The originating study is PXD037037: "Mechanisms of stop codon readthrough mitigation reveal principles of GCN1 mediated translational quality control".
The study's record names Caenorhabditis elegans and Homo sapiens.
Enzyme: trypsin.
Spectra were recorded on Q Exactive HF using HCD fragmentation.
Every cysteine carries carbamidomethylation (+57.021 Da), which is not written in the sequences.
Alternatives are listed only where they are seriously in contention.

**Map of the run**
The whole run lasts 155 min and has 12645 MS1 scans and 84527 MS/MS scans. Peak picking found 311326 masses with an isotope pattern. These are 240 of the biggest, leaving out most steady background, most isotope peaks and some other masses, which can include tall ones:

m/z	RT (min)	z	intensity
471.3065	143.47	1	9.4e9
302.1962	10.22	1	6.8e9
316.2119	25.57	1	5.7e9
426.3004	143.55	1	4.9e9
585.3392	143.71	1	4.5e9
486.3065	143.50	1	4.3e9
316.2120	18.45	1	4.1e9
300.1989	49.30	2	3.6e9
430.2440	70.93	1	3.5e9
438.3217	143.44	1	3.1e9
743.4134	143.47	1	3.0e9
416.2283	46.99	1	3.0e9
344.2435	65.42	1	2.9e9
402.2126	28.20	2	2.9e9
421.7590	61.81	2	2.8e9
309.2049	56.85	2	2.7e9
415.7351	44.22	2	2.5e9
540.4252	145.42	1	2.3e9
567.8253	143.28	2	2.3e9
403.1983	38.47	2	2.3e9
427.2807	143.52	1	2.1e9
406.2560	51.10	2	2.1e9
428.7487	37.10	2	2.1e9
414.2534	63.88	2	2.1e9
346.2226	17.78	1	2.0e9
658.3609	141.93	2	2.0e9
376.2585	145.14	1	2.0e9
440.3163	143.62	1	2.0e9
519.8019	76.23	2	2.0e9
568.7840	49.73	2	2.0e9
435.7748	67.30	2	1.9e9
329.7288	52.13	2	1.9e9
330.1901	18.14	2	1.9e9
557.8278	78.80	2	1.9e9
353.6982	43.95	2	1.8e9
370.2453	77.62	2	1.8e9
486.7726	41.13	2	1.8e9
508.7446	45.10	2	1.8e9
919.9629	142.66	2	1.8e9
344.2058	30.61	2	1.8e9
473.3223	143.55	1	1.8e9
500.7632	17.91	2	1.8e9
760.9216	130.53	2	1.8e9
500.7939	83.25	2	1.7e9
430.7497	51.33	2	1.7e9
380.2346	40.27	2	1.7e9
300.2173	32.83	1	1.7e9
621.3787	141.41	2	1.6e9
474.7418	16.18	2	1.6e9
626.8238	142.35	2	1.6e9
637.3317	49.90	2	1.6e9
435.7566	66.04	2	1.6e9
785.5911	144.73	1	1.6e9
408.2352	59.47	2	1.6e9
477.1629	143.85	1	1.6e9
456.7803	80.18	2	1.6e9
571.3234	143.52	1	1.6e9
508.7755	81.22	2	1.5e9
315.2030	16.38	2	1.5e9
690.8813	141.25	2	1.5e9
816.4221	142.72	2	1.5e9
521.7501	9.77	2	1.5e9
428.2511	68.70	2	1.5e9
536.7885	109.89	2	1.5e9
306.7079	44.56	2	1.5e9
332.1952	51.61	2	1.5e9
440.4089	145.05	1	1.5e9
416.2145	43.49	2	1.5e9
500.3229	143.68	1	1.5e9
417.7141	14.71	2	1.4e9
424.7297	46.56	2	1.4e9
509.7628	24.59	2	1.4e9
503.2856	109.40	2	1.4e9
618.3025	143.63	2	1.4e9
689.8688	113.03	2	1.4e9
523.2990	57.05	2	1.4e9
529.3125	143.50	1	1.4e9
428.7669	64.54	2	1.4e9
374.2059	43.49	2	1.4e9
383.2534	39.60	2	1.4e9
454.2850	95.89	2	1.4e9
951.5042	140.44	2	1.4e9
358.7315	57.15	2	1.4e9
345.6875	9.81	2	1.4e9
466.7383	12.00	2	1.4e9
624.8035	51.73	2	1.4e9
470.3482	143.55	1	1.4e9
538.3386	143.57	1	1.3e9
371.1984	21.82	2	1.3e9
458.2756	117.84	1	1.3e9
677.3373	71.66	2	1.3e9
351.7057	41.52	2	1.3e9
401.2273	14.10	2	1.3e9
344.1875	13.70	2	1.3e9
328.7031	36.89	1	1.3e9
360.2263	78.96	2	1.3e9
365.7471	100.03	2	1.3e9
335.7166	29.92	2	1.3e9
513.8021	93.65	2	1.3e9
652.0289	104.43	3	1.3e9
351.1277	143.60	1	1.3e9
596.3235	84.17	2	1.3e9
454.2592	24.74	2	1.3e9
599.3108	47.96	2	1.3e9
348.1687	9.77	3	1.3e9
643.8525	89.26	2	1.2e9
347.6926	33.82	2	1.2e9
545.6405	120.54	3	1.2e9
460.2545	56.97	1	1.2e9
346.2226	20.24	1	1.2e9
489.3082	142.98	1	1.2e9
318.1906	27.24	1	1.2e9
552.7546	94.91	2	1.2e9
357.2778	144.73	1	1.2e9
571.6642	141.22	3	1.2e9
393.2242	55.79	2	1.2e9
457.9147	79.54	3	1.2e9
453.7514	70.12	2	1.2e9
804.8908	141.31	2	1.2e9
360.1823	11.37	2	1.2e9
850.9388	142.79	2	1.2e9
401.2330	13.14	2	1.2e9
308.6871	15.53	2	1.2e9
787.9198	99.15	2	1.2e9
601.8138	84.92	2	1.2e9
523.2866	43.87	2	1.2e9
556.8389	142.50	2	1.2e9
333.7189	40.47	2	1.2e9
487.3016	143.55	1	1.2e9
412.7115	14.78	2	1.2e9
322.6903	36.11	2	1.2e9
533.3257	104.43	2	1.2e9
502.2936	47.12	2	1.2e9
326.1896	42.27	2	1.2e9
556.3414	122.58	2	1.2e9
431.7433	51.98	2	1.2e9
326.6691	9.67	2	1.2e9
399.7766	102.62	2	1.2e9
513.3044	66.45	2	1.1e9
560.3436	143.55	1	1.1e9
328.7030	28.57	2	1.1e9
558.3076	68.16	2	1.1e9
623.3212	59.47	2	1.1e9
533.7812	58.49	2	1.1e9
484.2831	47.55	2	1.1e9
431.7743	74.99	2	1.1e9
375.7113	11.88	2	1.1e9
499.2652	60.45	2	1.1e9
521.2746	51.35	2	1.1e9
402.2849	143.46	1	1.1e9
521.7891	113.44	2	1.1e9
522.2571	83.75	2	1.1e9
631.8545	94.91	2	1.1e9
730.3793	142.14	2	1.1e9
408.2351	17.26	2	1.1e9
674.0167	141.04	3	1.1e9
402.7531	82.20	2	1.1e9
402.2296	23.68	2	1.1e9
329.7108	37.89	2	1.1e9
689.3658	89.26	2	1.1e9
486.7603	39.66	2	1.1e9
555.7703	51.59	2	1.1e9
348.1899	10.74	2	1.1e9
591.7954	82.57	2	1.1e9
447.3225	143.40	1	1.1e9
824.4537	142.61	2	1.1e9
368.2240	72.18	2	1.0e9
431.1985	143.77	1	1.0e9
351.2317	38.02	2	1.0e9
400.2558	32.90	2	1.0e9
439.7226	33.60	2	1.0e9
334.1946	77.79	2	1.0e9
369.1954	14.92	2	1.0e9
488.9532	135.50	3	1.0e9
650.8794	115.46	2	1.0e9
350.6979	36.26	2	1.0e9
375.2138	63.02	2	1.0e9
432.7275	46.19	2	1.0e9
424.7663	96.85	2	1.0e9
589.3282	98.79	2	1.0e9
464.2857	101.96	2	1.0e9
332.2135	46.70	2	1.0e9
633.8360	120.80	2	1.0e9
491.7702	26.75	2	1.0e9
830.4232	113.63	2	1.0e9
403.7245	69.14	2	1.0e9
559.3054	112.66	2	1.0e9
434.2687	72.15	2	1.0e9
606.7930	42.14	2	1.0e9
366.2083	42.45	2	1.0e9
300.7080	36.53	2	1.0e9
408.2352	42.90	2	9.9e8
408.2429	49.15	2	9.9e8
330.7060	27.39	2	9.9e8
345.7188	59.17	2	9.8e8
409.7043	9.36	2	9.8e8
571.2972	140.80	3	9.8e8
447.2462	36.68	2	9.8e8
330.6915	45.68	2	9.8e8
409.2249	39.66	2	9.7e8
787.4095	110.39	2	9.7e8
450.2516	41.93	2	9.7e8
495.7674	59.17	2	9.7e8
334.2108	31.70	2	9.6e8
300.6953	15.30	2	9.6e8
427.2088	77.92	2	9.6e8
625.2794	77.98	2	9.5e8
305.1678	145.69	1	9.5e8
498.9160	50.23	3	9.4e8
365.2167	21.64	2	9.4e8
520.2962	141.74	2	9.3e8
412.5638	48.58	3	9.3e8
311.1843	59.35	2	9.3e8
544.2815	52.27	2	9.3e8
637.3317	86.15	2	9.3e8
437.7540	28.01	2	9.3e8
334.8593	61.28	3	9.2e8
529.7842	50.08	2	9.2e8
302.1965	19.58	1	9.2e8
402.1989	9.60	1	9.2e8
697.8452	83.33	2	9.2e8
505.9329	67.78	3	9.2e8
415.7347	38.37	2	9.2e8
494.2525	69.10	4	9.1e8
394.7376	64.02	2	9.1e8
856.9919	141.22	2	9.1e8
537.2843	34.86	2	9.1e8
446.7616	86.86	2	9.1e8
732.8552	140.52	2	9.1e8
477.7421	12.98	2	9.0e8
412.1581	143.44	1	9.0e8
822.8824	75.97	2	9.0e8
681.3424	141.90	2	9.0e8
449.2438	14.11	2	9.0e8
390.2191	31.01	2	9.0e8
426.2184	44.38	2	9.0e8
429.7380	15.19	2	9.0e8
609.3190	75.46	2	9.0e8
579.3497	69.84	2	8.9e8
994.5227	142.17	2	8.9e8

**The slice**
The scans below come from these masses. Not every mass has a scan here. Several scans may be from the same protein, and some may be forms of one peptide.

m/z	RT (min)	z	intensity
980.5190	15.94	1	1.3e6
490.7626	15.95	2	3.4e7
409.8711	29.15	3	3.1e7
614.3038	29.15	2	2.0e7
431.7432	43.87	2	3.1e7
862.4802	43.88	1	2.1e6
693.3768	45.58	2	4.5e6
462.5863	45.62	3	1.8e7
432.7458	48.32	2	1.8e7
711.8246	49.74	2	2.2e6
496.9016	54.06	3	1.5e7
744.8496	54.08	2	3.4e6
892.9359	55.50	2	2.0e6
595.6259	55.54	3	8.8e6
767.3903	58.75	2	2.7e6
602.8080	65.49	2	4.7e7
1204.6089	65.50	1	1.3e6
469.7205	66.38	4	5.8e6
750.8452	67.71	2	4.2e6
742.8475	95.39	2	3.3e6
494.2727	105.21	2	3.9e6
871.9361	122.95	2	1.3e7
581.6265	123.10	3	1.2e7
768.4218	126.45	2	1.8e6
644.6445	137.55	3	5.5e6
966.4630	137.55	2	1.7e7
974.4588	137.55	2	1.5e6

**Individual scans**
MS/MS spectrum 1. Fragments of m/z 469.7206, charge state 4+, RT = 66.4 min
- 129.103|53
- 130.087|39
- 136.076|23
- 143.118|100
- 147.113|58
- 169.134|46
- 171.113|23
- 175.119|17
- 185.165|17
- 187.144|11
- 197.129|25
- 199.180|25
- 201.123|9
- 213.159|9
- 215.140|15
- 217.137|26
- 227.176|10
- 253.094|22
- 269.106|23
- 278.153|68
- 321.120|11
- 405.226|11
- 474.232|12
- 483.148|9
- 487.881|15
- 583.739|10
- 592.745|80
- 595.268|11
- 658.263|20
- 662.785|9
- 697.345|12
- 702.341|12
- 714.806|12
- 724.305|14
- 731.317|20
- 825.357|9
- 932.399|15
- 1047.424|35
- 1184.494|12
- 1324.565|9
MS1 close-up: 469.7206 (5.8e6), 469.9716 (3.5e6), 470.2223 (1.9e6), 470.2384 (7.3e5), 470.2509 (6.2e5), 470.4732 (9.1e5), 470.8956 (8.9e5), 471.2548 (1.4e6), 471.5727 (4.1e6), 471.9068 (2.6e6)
Explained peaks: 147.113 y1 | 278.153 y2 | 1324.565 y11 | 662.785 y11^2+ | 731.317 y12^2+ | 487.881 y12^3+ | 171.113 b2 | 129.103 y1-H2O | 130.087 y1-NH3 | 143.118 a2 | 474.232 internal DRTT | 483.148 internal HDDD
Sequence: AVLMHDDDLDRTTDMK [90%]

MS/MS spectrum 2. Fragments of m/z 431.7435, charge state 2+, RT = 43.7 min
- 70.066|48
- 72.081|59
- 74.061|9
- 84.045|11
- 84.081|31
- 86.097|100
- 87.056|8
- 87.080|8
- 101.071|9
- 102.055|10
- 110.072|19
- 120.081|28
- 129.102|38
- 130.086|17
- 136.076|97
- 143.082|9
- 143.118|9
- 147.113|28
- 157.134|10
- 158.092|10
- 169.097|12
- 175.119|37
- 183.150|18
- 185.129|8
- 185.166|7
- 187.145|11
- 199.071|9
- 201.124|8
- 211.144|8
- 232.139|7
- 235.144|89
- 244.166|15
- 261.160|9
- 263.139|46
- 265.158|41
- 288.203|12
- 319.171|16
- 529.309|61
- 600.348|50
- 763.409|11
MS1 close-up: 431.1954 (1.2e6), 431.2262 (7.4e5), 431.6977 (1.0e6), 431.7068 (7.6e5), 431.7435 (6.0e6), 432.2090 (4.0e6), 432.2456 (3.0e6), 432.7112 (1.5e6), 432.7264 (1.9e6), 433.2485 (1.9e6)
Explained peaks: 147.113 y1 | 244.166 y2 | 529.309 y4 | 265.158 y4^2+ | 600.348 y5 | 763.409 y6 | 263.139 b2 | 129.102 y1-H2O | 130.086 y1-NH3 | 235.144 a2 | 70.066 P immonium | 72.081 V immonium | 84.045 E-H2O immonium | 84.081 K-NH3 immonium | 102.055 E immonium | 136.076 Y immonium
Sequence: VYAERPK [98%]

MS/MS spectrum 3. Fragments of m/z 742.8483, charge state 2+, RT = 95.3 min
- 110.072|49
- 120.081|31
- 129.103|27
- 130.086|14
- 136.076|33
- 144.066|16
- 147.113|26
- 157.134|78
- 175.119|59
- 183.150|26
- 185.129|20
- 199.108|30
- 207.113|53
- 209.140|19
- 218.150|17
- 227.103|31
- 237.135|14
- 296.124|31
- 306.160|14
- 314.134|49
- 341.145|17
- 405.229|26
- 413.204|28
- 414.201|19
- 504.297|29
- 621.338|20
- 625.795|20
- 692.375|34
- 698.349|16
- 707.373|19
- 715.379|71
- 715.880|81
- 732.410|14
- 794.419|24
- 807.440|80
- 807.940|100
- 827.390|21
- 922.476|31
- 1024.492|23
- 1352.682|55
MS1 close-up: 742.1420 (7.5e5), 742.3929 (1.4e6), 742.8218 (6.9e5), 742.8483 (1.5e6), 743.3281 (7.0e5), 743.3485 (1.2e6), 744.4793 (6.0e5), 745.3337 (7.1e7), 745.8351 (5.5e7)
Explained peaks: 147.113 y1 | 218.150 y2 | 621.338 y6 | 692.375 y7 | 1024.492 y10 | 625.795 y12^2+ | 129.103 y1-H2O | 130.086 y1-NH3 | 207.113 a2 | 120.081 F immonium
Sequence: SFPENSMAGFAQAK [90%]

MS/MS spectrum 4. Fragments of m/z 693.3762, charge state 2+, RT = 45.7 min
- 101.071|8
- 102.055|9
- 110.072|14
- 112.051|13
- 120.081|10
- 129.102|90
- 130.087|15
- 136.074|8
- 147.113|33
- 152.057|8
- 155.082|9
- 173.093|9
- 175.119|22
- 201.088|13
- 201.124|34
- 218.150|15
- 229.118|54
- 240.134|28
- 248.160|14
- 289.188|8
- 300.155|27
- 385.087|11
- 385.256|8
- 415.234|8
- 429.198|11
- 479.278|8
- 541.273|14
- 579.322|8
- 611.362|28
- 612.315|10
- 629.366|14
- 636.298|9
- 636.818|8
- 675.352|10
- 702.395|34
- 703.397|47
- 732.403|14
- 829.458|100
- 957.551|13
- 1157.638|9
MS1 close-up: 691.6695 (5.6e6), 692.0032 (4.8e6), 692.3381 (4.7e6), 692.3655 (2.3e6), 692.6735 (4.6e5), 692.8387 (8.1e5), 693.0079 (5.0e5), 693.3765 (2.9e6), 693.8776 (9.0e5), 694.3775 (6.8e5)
Explained peaks: 147.113 y1 | 218.150 y2 | 289.188 y3 | 732.403 y7 | 829.458 y8 | 415.234 y8^2+ | 957.551 y9 | 479.278 y9^2+ | 1157.638 y11 | 579.322 y11^2+ | 229.118 b2 | 300.155 b3 | 429.198 b4 | 129.102 y1-H2O | 130.087 y1-NH3 | 201.124 a2 | 173.093 internal EA-CO | 201.088 internal EA | 612.315 internal PPQAFA | 101.071 Q immonium | 102.055 E immonium | 120.081 F immonium
Sequence: VEAEKPPQAFAAK [99%]

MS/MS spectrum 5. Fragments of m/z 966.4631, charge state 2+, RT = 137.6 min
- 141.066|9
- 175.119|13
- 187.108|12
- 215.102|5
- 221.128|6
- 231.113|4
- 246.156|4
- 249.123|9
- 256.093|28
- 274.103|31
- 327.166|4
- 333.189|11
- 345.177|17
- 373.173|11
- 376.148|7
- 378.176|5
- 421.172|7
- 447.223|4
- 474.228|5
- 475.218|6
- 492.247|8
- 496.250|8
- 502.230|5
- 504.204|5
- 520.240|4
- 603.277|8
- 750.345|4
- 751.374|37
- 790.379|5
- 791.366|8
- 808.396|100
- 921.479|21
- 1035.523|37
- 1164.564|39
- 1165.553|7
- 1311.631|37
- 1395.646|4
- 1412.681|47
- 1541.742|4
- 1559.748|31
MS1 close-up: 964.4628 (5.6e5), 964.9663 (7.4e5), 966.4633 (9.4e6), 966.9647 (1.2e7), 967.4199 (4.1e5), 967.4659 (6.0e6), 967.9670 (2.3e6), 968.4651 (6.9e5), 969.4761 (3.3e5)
Explained peaks: 175.119 y1 | 246.156 y2 | 333.189 y3 | 496.250 y4 | 751.374 y7 | 808.396 y8 | 921.479 y9 | 1035.523 y10 | 1164.564 y11 | 1311.631 y12 | 1412.681 y13 | 1559.748 y14 | 274.103 b3 | 373.173 b4 | 520.240 b5 | 790.379 y8-H2O | 791.366 y8-NH3 | 1395.646 y13-NH3 | 1541.742 y14-H2O | 141.066 b2-H2O | 256.093 b3-H2O | 502.230 b5-H2O | 603.277 b6-H2O | 750.345 b7-H2O | 345.177 a4 | 492.247 a5 | 187.108 internal DV-CO | 215.102 internal DV | 221.128 internal FT-CO | 231.113 internal FT-H2O | 249.123 internal FT
Sequence: GTDVFTFENIGPGTYSAR [99%]

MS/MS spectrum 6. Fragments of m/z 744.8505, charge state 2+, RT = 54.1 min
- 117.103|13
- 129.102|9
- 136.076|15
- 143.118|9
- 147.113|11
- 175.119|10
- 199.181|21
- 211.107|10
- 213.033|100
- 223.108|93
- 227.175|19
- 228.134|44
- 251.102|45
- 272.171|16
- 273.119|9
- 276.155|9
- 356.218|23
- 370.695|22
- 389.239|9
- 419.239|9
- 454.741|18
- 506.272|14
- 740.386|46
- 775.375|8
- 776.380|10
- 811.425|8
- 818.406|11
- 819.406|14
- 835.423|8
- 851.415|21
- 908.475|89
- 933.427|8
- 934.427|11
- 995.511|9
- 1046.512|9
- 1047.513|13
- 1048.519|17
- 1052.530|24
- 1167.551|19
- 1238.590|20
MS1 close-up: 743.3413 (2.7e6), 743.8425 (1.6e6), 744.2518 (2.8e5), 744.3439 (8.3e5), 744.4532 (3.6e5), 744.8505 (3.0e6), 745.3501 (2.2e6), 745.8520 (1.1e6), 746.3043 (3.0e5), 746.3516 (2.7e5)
Explained peaks: 175.119 y1 | 272.171 y2 | 419.239 y3 | 506.272 y4 | 740.386 y6 | 811.425 y7 | 908.475 y8 | 454.741 y8^2+ | 995.511 y9 | 1052.530 y10 | 1167.551 y11 | 1238.590 y12 | 251.102 b2 | 223.108 a2 | 136.076 Y immonium
Sequence: SYADGSPAPHSFPR [99%]

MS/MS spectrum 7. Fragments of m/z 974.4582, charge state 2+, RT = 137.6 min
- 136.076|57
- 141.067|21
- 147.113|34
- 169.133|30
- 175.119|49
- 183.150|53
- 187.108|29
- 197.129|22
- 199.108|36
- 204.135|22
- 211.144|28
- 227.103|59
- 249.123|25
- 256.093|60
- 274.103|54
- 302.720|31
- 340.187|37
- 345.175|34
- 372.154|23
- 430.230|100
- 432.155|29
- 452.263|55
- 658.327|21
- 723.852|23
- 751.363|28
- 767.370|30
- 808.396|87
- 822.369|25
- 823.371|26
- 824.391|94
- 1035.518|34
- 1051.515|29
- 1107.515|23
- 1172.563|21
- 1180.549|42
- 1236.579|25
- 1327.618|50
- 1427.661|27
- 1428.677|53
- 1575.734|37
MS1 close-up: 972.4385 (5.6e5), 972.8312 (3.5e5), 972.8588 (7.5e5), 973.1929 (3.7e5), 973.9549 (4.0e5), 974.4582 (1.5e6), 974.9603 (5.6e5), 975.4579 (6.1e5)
Against scan 5, the neutral mass is about 15.99 Da heavier. Shared peaks include that scan's b3 and y1. Shifted by that mass: that scan's y7 to 767.370, y8 to 824.391, y10 to 1051.515, y11 to 1180.549, y12 to 1327.618.
Explained peaks: 175.119 y1 | 767.370 y7 | 824.391 y8 | 1051.515 y10 | 1180.549 y11 | 1327.618 y12 | 1428.677 y13 | 1575.734 y14 | 274.103 b3 | 141.067 b2-H2O | 256.093 b3-H2O | 1107.515 b10-NH3 | 136.076 Y immonium
Sequence: GTDVFTFENIGP[+15.9949]GTYSAR [65%]; else something else [35%]

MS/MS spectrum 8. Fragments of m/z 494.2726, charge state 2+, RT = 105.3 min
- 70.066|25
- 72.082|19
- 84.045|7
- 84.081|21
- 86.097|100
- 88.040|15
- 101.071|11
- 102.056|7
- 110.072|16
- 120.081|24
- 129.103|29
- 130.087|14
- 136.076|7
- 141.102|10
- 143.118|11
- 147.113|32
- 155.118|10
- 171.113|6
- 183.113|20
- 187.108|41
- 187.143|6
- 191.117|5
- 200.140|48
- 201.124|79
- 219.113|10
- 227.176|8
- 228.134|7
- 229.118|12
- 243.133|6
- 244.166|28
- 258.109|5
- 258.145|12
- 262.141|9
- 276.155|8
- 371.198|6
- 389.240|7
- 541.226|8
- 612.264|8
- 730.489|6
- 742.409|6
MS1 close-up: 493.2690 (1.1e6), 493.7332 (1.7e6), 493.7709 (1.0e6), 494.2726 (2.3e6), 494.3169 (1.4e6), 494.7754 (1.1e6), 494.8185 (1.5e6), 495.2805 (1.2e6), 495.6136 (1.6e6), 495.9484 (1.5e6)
Explained peaks: 147.113 y1 | 276.155 y2 | 389.240 y3 | 229.118 b2 | 129.103 y1-H2O | 130.087 y1-NH3 | 258.145 y2-H2O | 742.409 y6-NH3 | 88.040 a1 | 201.124 a2 | 227.176 internal LL | 243.133 internal EL | 258.109 internal QE | 84.045 E-H2O immonium | 84.081 K-NH3 immonium | 86.097 L/I immonium | 101.071 Q immonium | 102.056 E immonium
Sequence: DLQELLEK [90%]

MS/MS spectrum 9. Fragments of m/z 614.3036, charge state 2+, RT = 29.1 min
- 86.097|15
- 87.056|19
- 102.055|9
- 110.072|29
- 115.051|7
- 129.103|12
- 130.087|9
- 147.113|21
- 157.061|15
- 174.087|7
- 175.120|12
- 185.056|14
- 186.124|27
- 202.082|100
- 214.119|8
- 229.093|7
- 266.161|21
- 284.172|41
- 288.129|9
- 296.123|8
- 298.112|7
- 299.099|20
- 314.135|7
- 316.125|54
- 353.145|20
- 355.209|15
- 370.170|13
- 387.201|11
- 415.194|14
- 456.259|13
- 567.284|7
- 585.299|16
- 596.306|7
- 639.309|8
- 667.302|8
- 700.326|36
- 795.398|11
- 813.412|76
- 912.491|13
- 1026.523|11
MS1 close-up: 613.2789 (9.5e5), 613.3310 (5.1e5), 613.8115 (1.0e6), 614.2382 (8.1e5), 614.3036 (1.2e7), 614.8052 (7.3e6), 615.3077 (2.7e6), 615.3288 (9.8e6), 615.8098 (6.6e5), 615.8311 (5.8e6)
Explained peaks: 147.113 y1 | 284.172 y2 | 355.209 y3 | 456.259 y4 | 585.299 y5 | 700.326 y6 | 813.412 y7 | 1026.523 y9 | 202.082 b2 | 316.125 b3 | 415.194 b4 | 129.103 y1-H2O | 130.087 y1-NH3 | 266.161 y2-H2O | 567.284 y5-H2O | 795.398 y7-H2O | 185.056 b2-NH3 | 298.112 b3-H2O | 299.099 b3-NH3 | 174.087 a2 | 288.129 a3 | 387.201 a4 | 186.124 internal NV-CO | 214.119 internal NV | 229.093 internal NN | 86.097 L/I immonium | 87.056 N immonium | 102.055 E immonium | 110.072 H immonium
Sequence: SNNVLDETAHK [99%]

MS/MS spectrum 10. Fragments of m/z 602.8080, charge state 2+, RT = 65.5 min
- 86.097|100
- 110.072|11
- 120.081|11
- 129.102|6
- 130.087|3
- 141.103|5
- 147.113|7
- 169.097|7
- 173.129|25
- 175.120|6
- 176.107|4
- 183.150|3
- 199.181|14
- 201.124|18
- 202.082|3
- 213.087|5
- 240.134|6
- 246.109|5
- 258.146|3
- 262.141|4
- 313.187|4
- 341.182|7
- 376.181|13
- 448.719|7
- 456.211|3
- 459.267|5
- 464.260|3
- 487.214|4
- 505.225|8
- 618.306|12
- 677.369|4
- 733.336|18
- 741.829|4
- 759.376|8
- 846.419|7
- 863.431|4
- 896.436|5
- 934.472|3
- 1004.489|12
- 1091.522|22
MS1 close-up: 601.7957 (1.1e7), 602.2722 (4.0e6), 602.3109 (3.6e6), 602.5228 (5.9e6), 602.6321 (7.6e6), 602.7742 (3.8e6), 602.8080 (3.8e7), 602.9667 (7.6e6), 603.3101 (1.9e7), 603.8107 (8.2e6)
Explained peaks: 147.113 y1 | 262.141 y2 | 376.181 y3 | 505.225 y4 | 618.306 y5 | 733.336 y6 | 846.419 y7 | 1004.489 y9 | 1091.522 y10 | 201.124 b2 | 258.146 b3 | 129.102 y1-H2O | 130.087 y1-NH3 | 487.214 y4-H2O | 240.134 b3-H2O | 341.182 b4-H2O | 173.129 a2 | 246.109 internal SGT | 86.097 L/I immonium
Sequence: ISGTIDLENDK [99%]

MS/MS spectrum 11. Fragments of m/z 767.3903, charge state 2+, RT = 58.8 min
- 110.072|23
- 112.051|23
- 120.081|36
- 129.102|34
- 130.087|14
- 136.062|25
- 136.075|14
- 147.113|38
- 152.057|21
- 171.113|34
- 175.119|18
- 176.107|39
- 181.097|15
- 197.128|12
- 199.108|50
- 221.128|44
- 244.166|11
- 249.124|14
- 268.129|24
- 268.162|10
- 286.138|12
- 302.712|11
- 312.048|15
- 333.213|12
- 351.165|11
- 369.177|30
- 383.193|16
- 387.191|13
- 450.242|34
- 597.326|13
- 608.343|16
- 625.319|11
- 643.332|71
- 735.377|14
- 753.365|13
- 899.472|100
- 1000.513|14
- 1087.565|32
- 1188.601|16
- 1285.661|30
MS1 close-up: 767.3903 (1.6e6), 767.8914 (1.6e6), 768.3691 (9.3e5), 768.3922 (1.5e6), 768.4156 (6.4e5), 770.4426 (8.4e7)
Explained peaks: 147.113 y1 | 333.213 y3 | 608.343 y5 | 899.472 y8 | 450.242 y8^2+ | 1000.513 y9 | 1087.565 y10 | 1188.601 y11 | 1285.661 y12 | 643.332 y12^2+ | 249.124 b2 | 129.102 y1-H2O | 130.087 y1-NH3 | 221.128 a2 | 171.113 internal TP-CO | 181.097 internal TP-H2O | 199.108 internal TP | 268.129 internal PTS-H2O | 286.138 internal PTS | 387.191 internal TPTS | 110.072 H immonium | 120.081 F immonium
Sequence: FTPTSTPGHFQSVK [99%]

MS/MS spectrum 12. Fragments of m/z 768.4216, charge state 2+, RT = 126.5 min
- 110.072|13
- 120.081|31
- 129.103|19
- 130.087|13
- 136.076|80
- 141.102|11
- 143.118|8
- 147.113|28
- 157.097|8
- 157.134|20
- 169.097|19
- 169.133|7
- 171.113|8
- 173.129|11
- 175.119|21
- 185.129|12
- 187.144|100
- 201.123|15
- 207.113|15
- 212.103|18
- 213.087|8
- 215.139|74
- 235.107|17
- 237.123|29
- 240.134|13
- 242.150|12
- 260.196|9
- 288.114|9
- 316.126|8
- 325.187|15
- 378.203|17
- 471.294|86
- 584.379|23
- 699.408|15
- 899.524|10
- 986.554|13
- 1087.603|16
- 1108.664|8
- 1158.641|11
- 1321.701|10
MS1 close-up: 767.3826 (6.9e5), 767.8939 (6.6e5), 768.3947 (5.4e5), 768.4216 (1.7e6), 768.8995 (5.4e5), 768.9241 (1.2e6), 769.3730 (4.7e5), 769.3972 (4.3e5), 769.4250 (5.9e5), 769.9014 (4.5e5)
Explained peaks: 147.113 y1 | 260.196 y2 | 471.294 y4 | 584.379 y5 | 699.408 y6 | 899.524 y8 | 986.554 y9 | 1087.603 y10 | 1158.641 y11 | 1321.701 y12 | 215.139 b2 | 378.203 b3 | 129.103 y1-H2O | 130.087 y1-NH3 | 187.144 a2 | 173.129 internal SI-CO | 201.123 internal SI | 207.113 internal YA-CO | 212.103 internal PN | 235.107 internal YA | 325.187 internal LPN | 136.076 Y immonium
Sequence: TLYATSSIDLPNIK [99%]

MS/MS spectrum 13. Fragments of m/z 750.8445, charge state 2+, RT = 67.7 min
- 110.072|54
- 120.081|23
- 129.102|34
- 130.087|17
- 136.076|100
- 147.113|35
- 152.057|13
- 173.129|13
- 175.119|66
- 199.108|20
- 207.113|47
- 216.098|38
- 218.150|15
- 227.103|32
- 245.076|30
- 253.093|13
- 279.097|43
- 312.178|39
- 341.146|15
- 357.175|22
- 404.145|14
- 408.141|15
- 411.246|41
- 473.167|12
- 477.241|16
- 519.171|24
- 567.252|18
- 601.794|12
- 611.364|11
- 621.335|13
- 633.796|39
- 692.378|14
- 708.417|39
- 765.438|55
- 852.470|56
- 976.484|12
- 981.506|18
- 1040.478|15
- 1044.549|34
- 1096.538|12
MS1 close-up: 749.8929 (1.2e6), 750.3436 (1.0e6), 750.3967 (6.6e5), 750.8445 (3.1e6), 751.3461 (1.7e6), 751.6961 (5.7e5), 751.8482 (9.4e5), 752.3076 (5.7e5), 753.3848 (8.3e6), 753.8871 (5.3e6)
Against scan 3, this peptide measures about 15.99 Da heavier. The peaks in common include that scan's y1, y2, y6 and y7. Moved by the same mass, divided by the ion's charge: that scan's y10 to 1040.478, y12^2+ to 633.796.
Explained peaks: 147.113 y1 | 218.150 y2 | 621.335 y6 | 692.378 y7 | 1040.478 y10 | 633.796 y12^2+ | 129.102 y1-H2O | 130.087 y1-NH3 | 976.484 y10-CH4SO | 601.794 y12-CH4SO^2+ | 207.113 a2 | 120.081 F immonium
Sequence: SFPENSM[+15.9949]AGFAQAK [90%]

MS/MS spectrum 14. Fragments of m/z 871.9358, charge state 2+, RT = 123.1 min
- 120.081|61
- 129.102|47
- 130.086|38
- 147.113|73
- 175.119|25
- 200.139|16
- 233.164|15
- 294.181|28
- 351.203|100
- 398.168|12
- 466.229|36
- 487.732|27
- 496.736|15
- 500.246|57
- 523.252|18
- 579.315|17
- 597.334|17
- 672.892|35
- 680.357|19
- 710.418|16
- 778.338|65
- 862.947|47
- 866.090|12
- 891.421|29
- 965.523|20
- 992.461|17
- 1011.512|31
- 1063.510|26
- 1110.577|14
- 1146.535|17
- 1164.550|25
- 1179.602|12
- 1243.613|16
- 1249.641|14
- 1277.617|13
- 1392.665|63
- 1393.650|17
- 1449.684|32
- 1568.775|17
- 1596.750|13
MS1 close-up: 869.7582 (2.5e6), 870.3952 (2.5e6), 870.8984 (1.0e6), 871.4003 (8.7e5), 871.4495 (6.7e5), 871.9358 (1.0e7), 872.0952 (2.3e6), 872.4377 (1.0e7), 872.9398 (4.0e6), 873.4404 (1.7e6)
Explained peaks: 147.113 y1 | 294.181 y2 | 351.203 y3 | 466.229 y4 | 579.315 y5 | 680.357 y6 | 965.523 y9 | 1243.613 y11 | 500.246 b4 | 778.338 b6 | 891.421 b7 | 992.461 b8 | 496.736 b8^2+ | 1063.510 b9 | 1164.550 b10 | 1392.665 b12 | 1449.684 b13 | 1596.750 b14 | 129.102 y1-H2O | 130.086 y1-NH3 | 487.732 b8-H2O^2+ | 523.252 b9-H2O^2+ | 1146.535 b10-H2O | 120.081 F immonium
Sequence: RVEDYDITATLDGFK [99%]

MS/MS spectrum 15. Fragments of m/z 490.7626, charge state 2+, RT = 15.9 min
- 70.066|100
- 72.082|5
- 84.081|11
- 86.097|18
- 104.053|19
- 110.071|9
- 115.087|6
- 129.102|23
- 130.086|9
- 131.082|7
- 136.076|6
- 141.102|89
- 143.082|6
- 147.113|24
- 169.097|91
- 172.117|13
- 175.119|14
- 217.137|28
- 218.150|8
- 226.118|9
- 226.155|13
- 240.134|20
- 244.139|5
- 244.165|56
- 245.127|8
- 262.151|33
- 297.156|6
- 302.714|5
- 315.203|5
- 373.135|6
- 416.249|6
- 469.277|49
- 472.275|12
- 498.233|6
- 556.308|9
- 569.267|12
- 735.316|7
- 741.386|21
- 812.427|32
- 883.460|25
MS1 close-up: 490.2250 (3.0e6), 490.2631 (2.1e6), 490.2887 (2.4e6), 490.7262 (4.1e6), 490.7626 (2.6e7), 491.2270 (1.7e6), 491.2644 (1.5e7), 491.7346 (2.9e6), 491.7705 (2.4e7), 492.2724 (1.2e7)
Explained peaks: 147.113 y1 | 244.165 y2 | 315.203 y3 | 469.277 y5 | 556.308 y6 | 741.386 y9 | 812.427 y10 | 883.460 y11 | 169.097 b2 | 240.134 b3 | 297.156 b4 | 129.102 y1-H2O | 130.086 y1-NH3 | 226.155 y2-H2O | 141.102 a2 | 115.087 internal AA-CO | 143.082 internal AA | 226.118 internal PGA | 70.066 P immonium | 84.081 K-NH3 immonium
Sequence: PAAGGASPGAPK [90%]

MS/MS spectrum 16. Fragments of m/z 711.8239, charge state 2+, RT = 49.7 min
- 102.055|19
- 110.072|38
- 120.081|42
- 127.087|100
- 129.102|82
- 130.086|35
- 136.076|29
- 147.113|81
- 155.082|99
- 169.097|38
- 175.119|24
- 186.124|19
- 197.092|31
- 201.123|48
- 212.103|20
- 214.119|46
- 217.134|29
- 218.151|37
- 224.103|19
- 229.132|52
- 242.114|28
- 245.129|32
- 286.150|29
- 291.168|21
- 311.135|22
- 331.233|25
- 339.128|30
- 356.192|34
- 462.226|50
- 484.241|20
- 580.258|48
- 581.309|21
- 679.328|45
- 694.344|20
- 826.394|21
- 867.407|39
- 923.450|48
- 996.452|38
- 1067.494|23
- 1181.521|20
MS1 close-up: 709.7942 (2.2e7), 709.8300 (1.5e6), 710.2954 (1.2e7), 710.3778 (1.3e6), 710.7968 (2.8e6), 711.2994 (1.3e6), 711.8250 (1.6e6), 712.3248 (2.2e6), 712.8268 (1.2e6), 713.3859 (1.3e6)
Explained peaks: 147.113 y1 | 218.151 y2 | 331.233 y3 | 867.407 y7 | 996.452 y8 | 1067.494 y9 | 1181.521 y10 | 155.082 b2 | 242.114 b3 | 129.102 y1-H2O | 130.086 y1-NH3 | 201.123 y2-NH3 | 224.103 b3-H2O | 339.128 b4-NH3 | 127.087 a2 | 214.119 a3 | 102.055 E immonium | 136.076 Y immonium
Sequence: GPSNAEYDEELAK [99%]

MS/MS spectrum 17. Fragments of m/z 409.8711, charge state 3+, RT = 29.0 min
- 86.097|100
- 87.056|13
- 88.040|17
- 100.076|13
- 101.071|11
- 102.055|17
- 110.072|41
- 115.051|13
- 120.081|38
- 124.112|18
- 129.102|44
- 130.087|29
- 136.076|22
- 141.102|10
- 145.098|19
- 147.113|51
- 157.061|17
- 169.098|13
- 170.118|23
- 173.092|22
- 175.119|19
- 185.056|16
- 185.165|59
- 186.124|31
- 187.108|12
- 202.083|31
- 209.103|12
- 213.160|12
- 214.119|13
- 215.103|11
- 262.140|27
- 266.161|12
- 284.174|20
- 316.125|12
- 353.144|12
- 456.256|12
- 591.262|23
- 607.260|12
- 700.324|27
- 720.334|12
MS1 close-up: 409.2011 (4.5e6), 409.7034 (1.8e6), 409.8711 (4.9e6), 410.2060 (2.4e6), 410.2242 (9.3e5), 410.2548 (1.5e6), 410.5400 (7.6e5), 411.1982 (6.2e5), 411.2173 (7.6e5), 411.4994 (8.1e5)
Same neutral mass as scan 9, at another charge and at about the same time. Shared peaks include scan 9's b2, b3, y1, y2, y4 and y6.
Explained peaks: 147.113 y1 | 284.174 y2 | 456.256 y4 | 700.324 y6 | 202.083 b2 | 316.125 b3 | 129.102 y1-H2O | 130.087 y1-NH3 | 266.161 y2-H2O | 185.056 b2-NH3 | 86.097 L/I immonium | 87.056 N immonium | 88.040 D immonium | 102.055 E immonium | 110.072 H immonium
Sequence: SNNVLDETAHK [99%]

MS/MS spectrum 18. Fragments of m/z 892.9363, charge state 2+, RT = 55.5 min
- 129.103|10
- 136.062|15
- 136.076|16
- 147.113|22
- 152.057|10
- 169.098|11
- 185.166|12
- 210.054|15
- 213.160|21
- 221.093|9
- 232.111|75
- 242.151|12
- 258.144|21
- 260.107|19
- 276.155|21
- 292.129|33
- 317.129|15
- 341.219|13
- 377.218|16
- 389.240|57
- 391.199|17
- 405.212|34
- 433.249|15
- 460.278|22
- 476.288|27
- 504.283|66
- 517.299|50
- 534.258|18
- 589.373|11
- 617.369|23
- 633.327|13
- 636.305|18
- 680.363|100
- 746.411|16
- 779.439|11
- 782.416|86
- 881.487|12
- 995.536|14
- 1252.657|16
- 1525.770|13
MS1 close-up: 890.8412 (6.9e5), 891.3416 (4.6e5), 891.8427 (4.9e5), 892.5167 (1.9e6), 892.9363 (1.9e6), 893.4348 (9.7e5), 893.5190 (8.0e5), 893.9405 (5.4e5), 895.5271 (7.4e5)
Explained peaks: 147.113 y1 | 782.416 y7 | 881.487 y8 | 995.536 y9 | 1252.657 y12 | 1525.770 y15 | 260.107 b2 | 317.129 b3 | 129.103 y1-H2O | 232.111 a2 | 258.144 internal GSL
Sequence: CVGSEGSLNVPSTHNVK [90%]

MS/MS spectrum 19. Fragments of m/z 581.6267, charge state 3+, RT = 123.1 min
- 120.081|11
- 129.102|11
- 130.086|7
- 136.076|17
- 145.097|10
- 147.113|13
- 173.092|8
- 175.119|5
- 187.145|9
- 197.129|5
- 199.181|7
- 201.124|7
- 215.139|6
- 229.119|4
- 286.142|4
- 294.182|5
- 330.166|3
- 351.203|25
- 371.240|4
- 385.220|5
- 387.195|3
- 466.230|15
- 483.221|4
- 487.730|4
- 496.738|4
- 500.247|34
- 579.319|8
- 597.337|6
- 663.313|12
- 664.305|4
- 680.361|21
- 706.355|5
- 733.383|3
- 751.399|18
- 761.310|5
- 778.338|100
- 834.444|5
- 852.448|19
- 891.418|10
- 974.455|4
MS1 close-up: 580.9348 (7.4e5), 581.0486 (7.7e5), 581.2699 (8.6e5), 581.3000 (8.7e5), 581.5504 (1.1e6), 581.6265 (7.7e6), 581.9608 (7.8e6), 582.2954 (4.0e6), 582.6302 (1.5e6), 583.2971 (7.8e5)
The same neutral mass as scan 14, at another charge and at about the same time. Recurring here: that scan's b7, b8^2+, y1, y2, y3, y4, y5 and y6.
Explained peaks: 147.113 y1 | 294.182 y2 | 351.203 y3 | 466.230 y4 | 579.319 y5 | 680.361 y6 | 751.399 y7 | 852.448 y8 | 385.220 b3 | 500.247 b4 | 663.313 b5 | 778.338 b6 | 891.418 b7 | 496.738 b8^2+ | 129.102 y1-H2O | 130.086 y1-NH3 | 733.383 y7-H2O | 834.444 y8-H2O | 120.081 b2-NH3^2+ | 483.221 b4-NH3 | 761.310 b6-NH3 | 974.455 b8-H2O | 487.730 b8-H2O^2+ | 145.097 internal TA-CO | 173.092 internal TA | 187.145 internal IT-CO | 197.129 internal IT-H2O | 201.124 internal VE-CO | 215.139 internal IT | 229.119 internal VE | 286.142 internal LDG | 330.166 internal DIT | 136.076 Y immonium
Sequence: RVEDYDITATLDGFK [99%]

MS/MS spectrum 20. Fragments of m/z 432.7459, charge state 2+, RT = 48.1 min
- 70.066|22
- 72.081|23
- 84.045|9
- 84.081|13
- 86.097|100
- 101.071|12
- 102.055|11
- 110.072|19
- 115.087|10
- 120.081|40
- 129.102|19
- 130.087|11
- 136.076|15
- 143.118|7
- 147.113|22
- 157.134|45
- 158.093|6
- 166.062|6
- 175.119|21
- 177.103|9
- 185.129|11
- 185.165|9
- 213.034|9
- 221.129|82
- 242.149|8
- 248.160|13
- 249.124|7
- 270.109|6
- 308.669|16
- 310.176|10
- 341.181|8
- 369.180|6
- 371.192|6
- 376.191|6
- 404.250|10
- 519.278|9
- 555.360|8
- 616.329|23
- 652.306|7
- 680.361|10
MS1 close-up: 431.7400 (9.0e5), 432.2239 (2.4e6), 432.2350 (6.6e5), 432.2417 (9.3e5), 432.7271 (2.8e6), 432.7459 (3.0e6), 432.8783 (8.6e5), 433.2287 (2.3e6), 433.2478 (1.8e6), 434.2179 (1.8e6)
Explained peaks: none
Sequence: not identified

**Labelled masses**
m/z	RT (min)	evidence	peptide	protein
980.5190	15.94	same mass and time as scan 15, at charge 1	PAAGGASPGAPK	-
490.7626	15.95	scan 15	PAAGGASPGAPK	-
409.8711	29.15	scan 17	SNNVLDETAHK	nra-4
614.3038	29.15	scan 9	SNNVLDETAHK	nra-4
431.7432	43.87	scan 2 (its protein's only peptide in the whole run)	VYAERPK	nhr-129 (rests on one peptide)
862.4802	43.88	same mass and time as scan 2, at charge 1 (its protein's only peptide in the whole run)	VYAERPK	nhr-129 (rests on one peptide)
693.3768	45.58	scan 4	VEAEKPPQAFAAK	nra-4
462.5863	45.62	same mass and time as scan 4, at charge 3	VEAEKPPQAFAAK	nra-4
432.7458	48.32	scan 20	unknown	-
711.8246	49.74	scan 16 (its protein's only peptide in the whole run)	GPSNAEYDEELAK	T23D8.3 (rests on one peptide)
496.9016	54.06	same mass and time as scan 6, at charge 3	SYADGSPAPHSFPR	nra-4
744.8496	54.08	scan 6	SYADGSPAPHSFPR	nra-4
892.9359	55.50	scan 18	CVGSEGSLNVPSTHNVK	nra-4
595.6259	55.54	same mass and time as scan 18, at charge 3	CVGSEGSLNVPSTHNVK	nra-4
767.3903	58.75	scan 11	FTPTSTPGHFQSVK	nra-4
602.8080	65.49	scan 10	ISGTIDLENDK	nra-4
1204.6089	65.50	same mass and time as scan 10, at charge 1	ISGTIDLENDK	nra-4
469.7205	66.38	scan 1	AVLMHDDDLDRTTDMK	GP-PDE domain-containing protein (Q9UAW8)
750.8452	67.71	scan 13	SFPENSM[+15.9949]AGFAQAK	GP-PDE domain-containing protein (Q9UAW8)
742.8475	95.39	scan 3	SFPENSMAGFAQAK	GP-PDE domain-containing protein (Q9UAW8)
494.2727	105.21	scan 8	DLQELLEK	Fcf2 pre-rRNA processing C-terminal domain-containing protein (Q9N4U1)
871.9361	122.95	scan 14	RVEDYDITATLDGFK	nra-4
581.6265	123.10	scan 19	RVEDYDITATLDGFK	nra-4
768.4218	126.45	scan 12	TLYATSSIDLPNIK	nra-4
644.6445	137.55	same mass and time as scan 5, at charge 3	GTDVFTFENIGPGTYSAR	nra-4
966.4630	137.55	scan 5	GTDVFTFENIGPGTYSAR	nra-4
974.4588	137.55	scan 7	GTDVFTFENIGP[+15.9949]GTYSAR (uncertain)	nra-4, if the peptide is right

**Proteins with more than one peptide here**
- Scans 1, 3 and 13: 2 peptides of GP-PDE domain-containing protein (CELE_T12B3.3, Q9UAW8). These scans cover residues 74-87 and 106-121 of its 356 residues.
- Scans 4, 5, 6, 9, 10, 11, 12, 14, 17, 18 and 19: 9 peptides of Nicotinic receptor-associated protein 4 (nra-4, H2KYE0). These scans cover residues 216-246, 498-515, 627-637, 758-786, 822-832, 937-950 and 1032-1044 of its 1123 residues. Scan 7 may belong here too.